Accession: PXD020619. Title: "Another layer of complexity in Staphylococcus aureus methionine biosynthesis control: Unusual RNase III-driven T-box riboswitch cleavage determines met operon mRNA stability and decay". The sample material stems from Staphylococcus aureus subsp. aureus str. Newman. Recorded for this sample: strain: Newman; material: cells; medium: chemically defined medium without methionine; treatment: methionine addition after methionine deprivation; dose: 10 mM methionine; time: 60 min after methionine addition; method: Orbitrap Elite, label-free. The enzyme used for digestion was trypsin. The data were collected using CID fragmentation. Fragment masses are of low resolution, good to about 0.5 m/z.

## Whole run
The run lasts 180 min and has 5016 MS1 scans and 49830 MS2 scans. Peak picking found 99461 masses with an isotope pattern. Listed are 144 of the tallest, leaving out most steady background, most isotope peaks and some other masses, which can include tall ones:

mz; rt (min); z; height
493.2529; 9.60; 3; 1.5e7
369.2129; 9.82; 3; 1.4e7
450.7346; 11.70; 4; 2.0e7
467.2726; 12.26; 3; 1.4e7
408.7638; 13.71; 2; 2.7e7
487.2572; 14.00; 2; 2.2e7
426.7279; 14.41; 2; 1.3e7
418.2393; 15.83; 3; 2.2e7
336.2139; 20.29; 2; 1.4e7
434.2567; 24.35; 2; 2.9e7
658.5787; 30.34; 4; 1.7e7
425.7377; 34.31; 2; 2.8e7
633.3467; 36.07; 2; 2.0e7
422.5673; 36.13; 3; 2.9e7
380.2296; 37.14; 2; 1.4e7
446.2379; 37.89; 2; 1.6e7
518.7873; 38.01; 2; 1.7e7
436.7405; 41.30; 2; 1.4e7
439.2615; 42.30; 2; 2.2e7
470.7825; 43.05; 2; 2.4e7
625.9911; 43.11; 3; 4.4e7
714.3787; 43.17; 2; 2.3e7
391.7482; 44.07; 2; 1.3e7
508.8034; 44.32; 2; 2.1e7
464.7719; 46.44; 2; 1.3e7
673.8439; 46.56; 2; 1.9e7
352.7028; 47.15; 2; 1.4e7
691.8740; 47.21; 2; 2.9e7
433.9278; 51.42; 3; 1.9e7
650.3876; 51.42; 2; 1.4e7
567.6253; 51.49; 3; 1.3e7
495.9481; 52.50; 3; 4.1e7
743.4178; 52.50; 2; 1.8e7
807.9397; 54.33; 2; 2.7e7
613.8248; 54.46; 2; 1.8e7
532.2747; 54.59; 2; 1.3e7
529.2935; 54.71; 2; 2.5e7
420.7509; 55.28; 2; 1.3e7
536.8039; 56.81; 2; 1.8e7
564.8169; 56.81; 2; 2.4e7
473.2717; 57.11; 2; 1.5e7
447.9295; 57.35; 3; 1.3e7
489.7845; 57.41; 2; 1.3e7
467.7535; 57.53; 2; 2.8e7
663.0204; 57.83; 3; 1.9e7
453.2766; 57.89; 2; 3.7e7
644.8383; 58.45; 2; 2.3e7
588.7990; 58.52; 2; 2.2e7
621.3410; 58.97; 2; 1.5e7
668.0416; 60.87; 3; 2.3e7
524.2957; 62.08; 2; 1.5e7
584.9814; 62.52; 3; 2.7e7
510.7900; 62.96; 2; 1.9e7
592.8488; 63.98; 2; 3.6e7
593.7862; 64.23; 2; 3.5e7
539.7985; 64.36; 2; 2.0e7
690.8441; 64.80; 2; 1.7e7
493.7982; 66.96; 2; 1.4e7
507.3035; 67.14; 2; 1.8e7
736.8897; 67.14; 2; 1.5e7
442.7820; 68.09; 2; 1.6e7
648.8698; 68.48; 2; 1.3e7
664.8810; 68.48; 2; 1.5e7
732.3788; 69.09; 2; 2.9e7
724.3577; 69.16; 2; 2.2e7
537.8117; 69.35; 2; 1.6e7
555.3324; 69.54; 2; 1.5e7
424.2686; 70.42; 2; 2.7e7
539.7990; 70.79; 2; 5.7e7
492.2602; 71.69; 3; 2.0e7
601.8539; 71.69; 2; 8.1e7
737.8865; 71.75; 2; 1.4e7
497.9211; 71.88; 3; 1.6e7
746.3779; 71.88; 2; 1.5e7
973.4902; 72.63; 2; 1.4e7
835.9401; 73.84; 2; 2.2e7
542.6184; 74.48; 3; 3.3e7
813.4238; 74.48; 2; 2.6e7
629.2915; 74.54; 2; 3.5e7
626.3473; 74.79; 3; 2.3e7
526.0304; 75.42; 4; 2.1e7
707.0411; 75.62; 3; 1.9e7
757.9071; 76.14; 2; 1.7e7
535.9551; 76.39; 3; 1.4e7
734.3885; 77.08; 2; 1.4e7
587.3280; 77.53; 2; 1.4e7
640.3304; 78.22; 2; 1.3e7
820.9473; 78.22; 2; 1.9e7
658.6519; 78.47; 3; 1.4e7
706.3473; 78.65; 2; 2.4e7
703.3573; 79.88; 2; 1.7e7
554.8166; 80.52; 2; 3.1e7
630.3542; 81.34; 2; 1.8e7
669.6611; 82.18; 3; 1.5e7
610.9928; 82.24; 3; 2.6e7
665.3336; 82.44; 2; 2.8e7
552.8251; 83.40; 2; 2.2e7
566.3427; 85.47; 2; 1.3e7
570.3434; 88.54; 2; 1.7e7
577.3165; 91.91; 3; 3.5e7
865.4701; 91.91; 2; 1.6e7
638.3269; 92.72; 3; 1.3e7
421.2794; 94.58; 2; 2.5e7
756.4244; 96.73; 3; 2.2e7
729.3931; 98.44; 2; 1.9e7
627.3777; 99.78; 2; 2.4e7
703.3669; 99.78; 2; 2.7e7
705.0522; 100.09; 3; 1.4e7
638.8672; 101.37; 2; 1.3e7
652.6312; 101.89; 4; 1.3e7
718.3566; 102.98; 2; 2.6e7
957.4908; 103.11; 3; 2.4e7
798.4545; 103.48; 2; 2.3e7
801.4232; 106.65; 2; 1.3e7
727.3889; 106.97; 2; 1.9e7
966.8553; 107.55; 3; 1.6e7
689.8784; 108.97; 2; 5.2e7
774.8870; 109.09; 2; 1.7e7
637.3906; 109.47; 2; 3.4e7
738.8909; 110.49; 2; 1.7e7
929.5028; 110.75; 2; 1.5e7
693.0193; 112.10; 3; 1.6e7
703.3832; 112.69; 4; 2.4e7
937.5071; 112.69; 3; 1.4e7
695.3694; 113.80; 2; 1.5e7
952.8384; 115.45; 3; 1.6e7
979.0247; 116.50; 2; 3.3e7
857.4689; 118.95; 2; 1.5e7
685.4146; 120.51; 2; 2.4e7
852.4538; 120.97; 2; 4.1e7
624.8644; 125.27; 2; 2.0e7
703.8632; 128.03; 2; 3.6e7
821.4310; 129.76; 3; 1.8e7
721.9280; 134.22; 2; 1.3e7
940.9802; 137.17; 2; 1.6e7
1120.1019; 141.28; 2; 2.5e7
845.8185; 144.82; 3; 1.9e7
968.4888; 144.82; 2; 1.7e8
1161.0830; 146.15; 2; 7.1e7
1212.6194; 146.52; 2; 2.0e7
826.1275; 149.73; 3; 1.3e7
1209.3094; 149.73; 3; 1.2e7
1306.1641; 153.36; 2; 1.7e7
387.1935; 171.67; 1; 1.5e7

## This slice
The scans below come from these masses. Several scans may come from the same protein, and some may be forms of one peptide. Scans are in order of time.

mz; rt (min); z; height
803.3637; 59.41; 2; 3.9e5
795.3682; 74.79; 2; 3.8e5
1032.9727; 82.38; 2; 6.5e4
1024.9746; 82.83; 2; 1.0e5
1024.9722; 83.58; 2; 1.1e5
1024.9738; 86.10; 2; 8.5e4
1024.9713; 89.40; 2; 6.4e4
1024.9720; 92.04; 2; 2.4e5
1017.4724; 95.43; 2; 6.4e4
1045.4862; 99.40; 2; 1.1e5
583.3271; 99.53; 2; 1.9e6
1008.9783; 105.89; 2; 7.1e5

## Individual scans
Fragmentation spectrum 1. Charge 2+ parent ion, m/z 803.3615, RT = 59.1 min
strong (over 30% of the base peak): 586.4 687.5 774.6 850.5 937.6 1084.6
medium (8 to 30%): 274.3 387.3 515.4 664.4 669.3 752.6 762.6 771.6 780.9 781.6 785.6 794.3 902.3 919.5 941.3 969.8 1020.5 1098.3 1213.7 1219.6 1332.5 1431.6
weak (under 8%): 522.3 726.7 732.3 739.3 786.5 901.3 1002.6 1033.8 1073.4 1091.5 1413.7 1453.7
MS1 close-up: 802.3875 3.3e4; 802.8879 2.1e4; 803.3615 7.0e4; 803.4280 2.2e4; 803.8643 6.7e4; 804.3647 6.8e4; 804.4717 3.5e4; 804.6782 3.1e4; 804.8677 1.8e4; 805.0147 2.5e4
Proposed peptide: YDNEM(ox)SYTAQLVR (confidence 99%)
Source protein: Glyceraldehyde-3-phosphate dehydrogenase (gapA, P0A038)
Ion assignments:
y8 937.6
y6 687.5
y9 1084.6
y5 586.4
y7 850.5
y4 515.4
precursor-H2O(2+) 794.3
b5 669.3
y3 387.3
b12 1431.6
y11(2+) 664.4
y10 1213.7
b10 1219.6
b8 1020.5
y2 274.3
b7-NH3 902.3
b11 1332.5
b7 or y8-H2O 919.5
b4 522.3
b12-H2O 1413.7
b9-H2O 1073.4
b9 1091.5
b7-H2O 901.3
b6-NH3 739.3

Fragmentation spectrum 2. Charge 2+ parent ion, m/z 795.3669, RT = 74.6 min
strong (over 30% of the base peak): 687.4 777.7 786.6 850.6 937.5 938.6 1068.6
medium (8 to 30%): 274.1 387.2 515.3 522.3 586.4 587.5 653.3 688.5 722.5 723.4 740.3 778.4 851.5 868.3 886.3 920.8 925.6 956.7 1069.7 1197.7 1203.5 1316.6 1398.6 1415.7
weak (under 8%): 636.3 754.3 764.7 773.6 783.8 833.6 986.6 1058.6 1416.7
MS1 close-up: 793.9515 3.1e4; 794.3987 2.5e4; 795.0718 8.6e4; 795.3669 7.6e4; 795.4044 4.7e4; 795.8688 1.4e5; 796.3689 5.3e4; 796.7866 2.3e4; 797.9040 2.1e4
Compared with scan 1, the neutral mass is about 15.99 Da lighter. The peaks in common include scan 1's b4, y2, y3, y4, y5, y6, y7 and y8. Moved by the same mass: scan 1's b5 to 653.3, b10 to 1203.5, b11 to 1316.6, b12 to 1415.7, y9 to 1068.6.
Proposed peptide: YDNEMSYTAQLVR (confidence 99%)
Source protein: Glyceraldehyde-3-phosphate dehydrogenase (gapA, P0A038)
Ion assignments:
y8 937.5
y6 687.4
y9 1068.6
y7 850.6
y8 iso1 938.6
precursor-H2O(2+) 786.6
b6-NH3 723.4
y5 586.4
y9 iso1 1069.7
y4 515.3
b5 653.3
y3 387.2
y7 iso1 851.5
y6 iso1 688.5
b12 1415.7
b4 522.3
y2 274.1
b10 1203.5
b7-NH3 886.3
b11 1316.6
b6 740.3
y10 1197.7
b12-NH3 1398.6
y5 iso1 587.5
b12 iso1 1416.7
b5-NH3 636.3
y7-NH3 833.6
b9-NH3 1058.6
b8-H2O 986.6

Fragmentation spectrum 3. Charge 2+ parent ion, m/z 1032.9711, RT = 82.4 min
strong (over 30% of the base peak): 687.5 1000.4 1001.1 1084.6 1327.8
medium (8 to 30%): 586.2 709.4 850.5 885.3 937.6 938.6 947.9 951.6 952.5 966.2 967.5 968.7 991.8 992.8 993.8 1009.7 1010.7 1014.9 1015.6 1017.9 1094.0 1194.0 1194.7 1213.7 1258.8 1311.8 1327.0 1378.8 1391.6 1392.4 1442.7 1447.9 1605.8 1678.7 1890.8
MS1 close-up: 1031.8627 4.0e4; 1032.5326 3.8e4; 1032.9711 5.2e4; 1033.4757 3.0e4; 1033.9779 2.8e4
Relative to scan 1, this peptide measures about 459.22 Da heavier. The peaks in common include that scan's y6, y7, y8, y9 and y10. Moved by the same mass: scan 1's b10 to 1678.7 (b14 here), b12 to 1890.8 (b16 here).
Proposed peptide: VAAW(diox)YDNEM(ox)SYTAQLVR (confidence 85%)
Source protein: Glyceraldehyde-3-phosphate dehydrogenase (gapA, P0A038)
Ion assignments:
y9 1084.6
y11 1327.8
y6 687.5
y12 1442.7
y13 1605.8
y15(2+) 947.9
y8 937.6
y10 1213.7
y7 850.5
b14 1678.7
b16 1890.8
y8 iso1 938.6

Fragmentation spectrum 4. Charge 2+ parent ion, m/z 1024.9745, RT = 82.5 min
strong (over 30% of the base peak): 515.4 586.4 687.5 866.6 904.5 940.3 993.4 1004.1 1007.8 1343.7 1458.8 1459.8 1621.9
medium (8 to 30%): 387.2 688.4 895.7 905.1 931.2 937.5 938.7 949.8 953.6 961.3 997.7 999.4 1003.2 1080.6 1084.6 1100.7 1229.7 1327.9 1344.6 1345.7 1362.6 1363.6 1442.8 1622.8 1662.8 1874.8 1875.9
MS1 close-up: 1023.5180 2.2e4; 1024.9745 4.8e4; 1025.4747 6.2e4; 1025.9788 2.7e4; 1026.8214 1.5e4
Against scan 3, the neutral mass is about 15.99 Da lighter. Recurring here: that scan's y6 and y8. Shifted by that mass, divided by the ion's charge: scan 3's b14 to 1662.8, b16 to 1874.8, y15(2+) to 940.3.
Proposed peptide: VAAWYDNEM(diox)SYTAQLVR (confidence 90%)
Source protein: Glyceraldehyde-3-phosphate dehydrogenase (gapA, P0A038)
Ion assignments:
y6 687.5
y12 1458.8
y11 1343.7
y5 586.4
y15(2+) 940.3
y14(2+) 904.5
y12 iso1 1459.8
y4 515.4
y13 1621.9
y13 iso1 1622.8
b11 1362.6
y9 1100.7
b14 1662.8
y3 387.2
y10 1229.7
y14-H2O(2+) 895.7
b16 1874.8
y8 937.5
b16 iso1 1875.9
b11 iso1 1363.6

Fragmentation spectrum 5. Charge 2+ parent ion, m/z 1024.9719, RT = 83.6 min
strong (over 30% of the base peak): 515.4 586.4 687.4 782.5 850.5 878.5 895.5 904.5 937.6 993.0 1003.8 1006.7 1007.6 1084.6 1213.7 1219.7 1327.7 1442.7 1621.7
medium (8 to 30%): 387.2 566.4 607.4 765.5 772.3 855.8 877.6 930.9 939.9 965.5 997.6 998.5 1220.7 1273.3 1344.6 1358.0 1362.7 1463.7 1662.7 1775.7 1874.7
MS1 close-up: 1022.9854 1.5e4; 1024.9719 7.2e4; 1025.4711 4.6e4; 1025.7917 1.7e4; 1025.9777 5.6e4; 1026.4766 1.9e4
Compared with scan 3, the neutral mass is about 16.00 Da lighter. Recurring here: scan 3's y6, y7, y8, y9, y10, y11 and y12. Shifted by that mass, divided by the ion's charge: that scan's b14 to 1662.7, y15(2+) to 939.9.
Proposed peptide: VAAW(ox)YDNEM(ox)SYTAQLVR (confidence 55%)
Source protein: Glyceraldehyde-3-phosphate dehydrogenase (gapA, P0A038), if the peptide is right
Ion assignments:
y12 1442.7
y6 687.4
y14(2+) 904.5
y9 1084.6
y11 1327.7
y8 937.6
y10 1213.7
y7 850.5
y5 586.4
y4 515.4
y15(2+) 939.9
b11-H2O 1344.6
y3 387.2
b14 1662.7
y15-H2O(2+) 930.9
b11 1362.7
b12 1463.7
b5 or y10(2+) 607.4
b8 965.5
b15 1775.7

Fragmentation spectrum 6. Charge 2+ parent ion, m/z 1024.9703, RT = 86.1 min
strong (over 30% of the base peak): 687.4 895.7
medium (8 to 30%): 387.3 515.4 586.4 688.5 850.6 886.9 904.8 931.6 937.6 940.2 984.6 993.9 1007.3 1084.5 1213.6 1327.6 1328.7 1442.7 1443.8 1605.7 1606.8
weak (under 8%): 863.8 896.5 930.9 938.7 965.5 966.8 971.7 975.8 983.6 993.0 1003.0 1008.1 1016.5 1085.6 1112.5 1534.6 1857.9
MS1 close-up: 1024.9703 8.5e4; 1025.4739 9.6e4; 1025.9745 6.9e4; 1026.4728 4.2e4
Compared with scan 3, this peptide measures about 16.00 Da lighter. Recurring here: that scan's y6, y7, y8, y9, y10, y11, y12 and y13. Moved by the same mass, divided by the ion's charge: that scan's y15(2+) to 940.2.
Proposed peptide: VAAW(ox)YDNEM(ox)SYTAQLVR (confidence 65%)
Source protein: Glyceraldehyde-3-phosphate dehydrogenase (gapA, P0A038), if the peptide is right
Ion assignments:
y14-H2O(2+) 895.7
y6 687.4
y8 937.6
y15(2+) 940.2
y11 1327.6
y12 1442.7
y7 850.6
y12 iso1 1443.8
y5 586.4
y9 1084.5
y4 515.4
y13 1605.7
y13 iso1 1606.8
y10 1213.6
y14(2+) 904.8
y11 iso1 1328.7
y3 387.3
y6 iso1 688.5
y15-H2O(2+) 930.9
y8 iso1 938.7
b13 1534.6
b16-NH3 1857.9
y16(2+) 975.8
b9 1112.5
b8 965.5
y9 iso1 1085.6

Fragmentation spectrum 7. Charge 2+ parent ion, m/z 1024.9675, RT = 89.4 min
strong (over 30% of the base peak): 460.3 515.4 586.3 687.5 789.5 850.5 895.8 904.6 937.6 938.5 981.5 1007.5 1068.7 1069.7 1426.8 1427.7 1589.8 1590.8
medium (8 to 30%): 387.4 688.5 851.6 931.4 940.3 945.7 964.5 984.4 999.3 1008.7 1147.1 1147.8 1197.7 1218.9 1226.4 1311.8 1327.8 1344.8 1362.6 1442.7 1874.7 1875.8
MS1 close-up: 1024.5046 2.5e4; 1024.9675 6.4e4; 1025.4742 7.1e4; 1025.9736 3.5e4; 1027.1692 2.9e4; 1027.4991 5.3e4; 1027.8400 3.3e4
Same precursor as scan 4, but 7 min later. A modification may sit on another residue here, which would move the fragments between the two sites. Shared peaks include scan 4's b16, y3, y4, y5, y6, y8, y14(2+) and y15(2+).
Proposed peptide: VAAW(diox)YDNEMSYTAQLVR (confidence 90%)
Source protein: Glyceraldehyde-3-phosphate dehydrogenase (gapA, P0A038)
Ion assignments:
y8 937.6
y6 687.5
y13 1589.8
y9 1068.7
y13 iso1 1590.8
y12 1426.8
y7 850.5
y9 iso1 1069.7
y4 515.4
y5 586.3
y8 iso1 938.5
y12 iso1 1427.7
y14(2+) 904.6
b4 460.3
b8 981.5
y15(2+) 940.3
y10 1197.7
b11 1362.6
y11 1311.8
y7 iso1 851.6
y6 iso1 688.5
b16 iso1 1875.8
y3 387.4
b8-NH3 964.5
b16 1874.7

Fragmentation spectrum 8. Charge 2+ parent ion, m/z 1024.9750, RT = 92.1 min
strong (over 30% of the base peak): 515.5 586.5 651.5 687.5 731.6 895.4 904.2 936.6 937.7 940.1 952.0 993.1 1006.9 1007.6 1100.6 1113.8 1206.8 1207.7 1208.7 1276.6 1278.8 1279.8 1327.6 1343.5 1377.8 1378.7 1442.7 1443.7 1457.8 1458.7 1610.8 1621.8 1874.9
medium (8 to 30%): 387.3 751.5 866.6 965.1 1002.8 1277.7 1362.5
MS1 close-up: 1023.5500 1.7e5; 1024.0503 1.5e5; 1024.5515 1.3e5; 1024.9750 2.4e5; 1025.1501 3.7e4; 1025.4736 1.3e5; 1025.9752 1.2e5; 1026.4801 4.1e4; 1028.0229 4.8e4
The same precursor as scan 4, but 10 min later. The peaks in common include that scan's y4, y5, y6, y8, y9, y12, y13 and y15(2+).
Proposed peptide: VAAWYDNEM(diox)SYTAQLVR (confidence 90%)
Source protein: Glyceraldehyde-3-phosphate dehydrogenase (gapA, P0A038)
Ion assignments:
y6 687.5
y13 1621.8
y5 586.5
y8 937.7
y12 1458.7
b16 1874.9
y15(2+) 940.1
y4 515.5
y9 1100.6
y3 387.3
b11 1362.5

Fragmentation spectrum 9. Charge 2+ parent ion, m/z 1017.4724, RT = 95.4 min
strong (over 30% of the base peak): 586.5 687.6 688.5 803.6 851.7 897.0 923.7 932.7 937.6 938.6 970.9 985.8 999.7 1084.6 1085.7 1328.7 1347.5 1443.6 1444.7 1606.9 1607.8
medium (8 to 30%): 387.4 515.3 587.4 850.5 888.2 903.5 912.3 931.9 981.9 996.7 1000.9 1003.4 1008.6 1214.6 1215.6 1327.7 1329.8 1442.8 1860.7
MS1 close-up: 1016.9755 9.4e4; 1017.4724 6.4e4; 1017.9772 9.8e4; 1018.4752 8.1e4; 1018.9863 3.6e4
Relative to scan 3, this peptide measures about 31.00 Da lighter. The peaks in common include scan 3's y6, y7, y8 and y9. Shifted by that mass, divided by the ion's charge: that scan's y15(2+) to 932.7.
Proposed peptide: VAAWYDN(deam)EM(ox)SYTAQLVR (confidence 50%) / VAAWYDNEM(ox)SYTAQ(deam)LVR (confidence 5%)
Localization is not certain.
Source protein: Glyceraldehyde-3-phosphate dehydrogenase (gapA, P0A038), if the peptide is right
Ion assignments, taking the likeliest candidate:
y14(2+) 897.0
y12 1443.6
y13 1606.9
y15(2+) 932.7
y6 687.6
y12 iso1 1444.7
y13 iso1 1607.8
y8 937.6
y11 1328.7
y5 586.5
y6 iso1 688.5
b11 1347.5
y9 1084.6
y11 iso1 1329.8
precursor-H2O(2+) 1008.6
y3 387.4
y7 850.5
y4 515.3
y14-H2O(2+) 888.2

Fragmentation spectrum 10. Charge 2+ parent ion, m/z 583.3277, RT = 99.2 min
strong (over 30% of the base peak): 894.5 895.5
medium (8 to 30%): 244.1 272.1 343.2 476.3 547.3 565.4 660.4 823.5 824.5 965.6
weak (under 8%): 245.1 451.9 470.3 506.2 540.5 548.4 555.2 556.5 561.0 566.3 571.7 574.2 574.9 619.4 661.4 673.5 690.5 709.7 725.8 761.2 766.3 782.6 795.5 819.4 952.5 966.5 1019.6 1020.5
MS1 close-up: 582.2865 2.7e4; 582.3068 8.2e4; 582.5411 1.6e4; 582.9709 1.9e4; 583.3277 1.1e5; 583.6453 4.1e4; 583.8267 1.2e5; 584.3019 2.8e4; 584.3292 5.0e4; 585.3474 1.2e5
Proposed peptide: (cam)-TLAYLAELSK (confidence 65%)
Source protein: Glyceraldehyde-3-phosphate dehydrogenase (gapA, P0A038), if the peptide is right
Ion assignments:
y8 894.5
y8 iso1 895.5
a2 244.1
y7 823.5
b2 272.1
y7 iso1 824.5
y6 660.4
b3 343.2
y5 547.3
y4 476.3
b4 506.2
b5 619.4
b7 819.4
b6 690.5
y5 iso1 548.4
y6 iso1 661.4
b9 1019.6

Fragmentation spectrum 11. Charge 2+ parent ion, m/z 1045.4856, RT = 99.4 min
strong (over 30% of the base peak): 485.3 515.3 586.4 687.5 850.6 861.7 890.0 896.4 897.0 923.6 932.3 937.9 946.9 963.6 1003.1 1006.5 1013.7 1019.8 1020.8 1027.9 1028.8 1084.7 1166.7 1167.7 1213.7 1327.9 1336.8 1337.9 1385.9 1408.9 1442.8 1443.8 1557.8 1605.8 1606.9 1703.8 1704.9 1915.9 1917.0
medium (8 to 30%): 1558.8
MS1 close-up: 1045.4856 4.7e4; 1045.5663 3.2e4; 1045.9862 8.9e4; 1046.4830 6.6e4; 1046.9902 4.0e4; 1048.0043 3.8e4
Relative to scan 3, this peptide measures about 25.03 Da heavier. Recurring here: scan 3's y6, y7, y9, y10, y12 and y13. Shifted by that mass: that scan's b14 to 1703.8, b16 to 1915.9.
Proposed peptide: (cam)-VAAWYDNEM(ox)SYTAQLVR (confidence 65%)
Source protein: Glyceraldehyde-3-phosphate dehydrogenase (gapA, P0A038), if the peptide is right
Ion assignments:
y6 687.5
y15(2+) 932.3
y13 1605.8
y12 1442.8
y13 iso1 1606.9
y5 586.4
y12 iso1 1443.8
b8 1006.5
b16 1915.9
y4 515.3
y9 1084.7
b4 485.3
b16 iso1 1917.0
y10 1213.7
y14(2+) 896.4
y7 850.6
b14 iso1 1704.9
b14 1703.8

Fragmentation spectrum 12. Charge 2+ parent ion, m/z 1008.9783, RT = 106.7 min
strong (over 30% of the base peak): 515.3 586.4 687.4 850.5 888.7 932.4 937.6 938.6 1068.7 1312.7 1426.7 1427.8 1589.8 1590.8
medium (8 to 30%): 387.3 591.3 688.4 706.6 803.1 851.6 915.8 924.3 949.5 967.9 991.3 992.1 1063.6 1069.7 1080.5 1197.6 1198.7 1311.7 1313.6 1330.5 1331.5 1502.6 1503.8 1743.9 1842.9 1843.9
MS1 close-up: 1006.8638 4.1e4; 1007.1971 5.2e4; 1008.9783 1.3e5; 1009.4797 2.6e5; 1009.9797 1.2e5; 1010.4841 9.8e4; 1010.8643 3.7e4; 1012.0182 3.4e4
Compared with scan 7, the neutral mass is about 31.98 Da lighter. Recurring here: that scan's y6, y7, y8, y9, y10, y11, y12 and y13. Moved by the same mass, divided by the ion's charge: scan 7's b8 to 949.5, b11 to 1330.5, b16 to 1842.9, y14(2+) to 888.7, y15(2+) to 924.3.
Proposed peptide: VAAWYDNEMSYTAQLVR (confidence 99%)
Source protein: Glyceraldehyde-3-phosphate dehydrogenase (gapA, P0A038)
Ion assignments:
y6 687.4
y8 937.6
y9 1068.7
y13 1589.8
y12 1426.7
y7 850.5
y13 iso1 1590.8
y14(2+) 888.7
y8 iso1 938.6
y5 586.4
y4 515.3
b8-NH3 932.4
y12 iso1 1427.8
y11 1311.7
y9 iso1 1069.7
y10 1197.6
b9-NH3 1063.6
b16 iso1 1843.9
y15(2+) 924.3
y7 iso1 851.6
b8 949.5
b16 1842.9
b9 1080.5
b13 1502.6
b11 1330.5
b11 iso1 1331.5
b15 1743.9
b5 591.3
y10 iso1 1198.7
y3 387.3

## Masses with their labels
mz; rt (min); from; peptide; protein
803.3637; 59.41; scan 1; YDNEM(ox)SYTAQLVR; gapA
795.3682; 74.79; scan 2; YDNEMSYTAQLVR; gapA
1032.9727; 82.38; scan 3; VAAW(diox)YDNEM(ox)SYTAQLVR; gapA
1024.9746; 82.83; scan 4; VAAWYDNEM(diox)SYTAQLVR; gapA
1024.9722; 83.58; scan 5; VAAW(ox)YDNEM(ox)SYTAQLVR (uncertain); gapA, if the peptide is right
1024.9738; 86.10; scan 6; VAAW(ox)YDNEM(ox)SYTAQLVR (uncertain); gapA, if the peptide is right
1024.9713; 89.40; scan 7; VAAW(diox)YDNEMSYTAQLVR; gapA
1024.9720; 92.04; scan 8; VAAWYDNEM(diox)SYTAQLVR; gapA
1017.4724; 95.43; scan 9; VAAWYDN(deam)EM(ox)SYTAQLVR (uncertain); gapA, if the peptide is right
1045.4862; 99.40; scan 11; (cam)-VAAWYDNEM(ox)SYTAQLVR (uncertain); gapA, if the peptide is right
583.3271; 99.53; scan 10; (cam)-TLAYLAELSK (uncertain); gapA, if the peptide is right
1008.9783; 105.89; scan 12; VAAWYDNEMSYTAQLVR; gapA

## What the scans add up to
- Scans 1, 2, 3, 4, 7, 8 and 12: 2 peptides of Glyceraldehyde-3-phosphate dehydrogenase (gapA, P0A038). These scans cover residues 310-326 of its 336 residues. Scans 5, 6, 9, 10 and 11 may belong here too.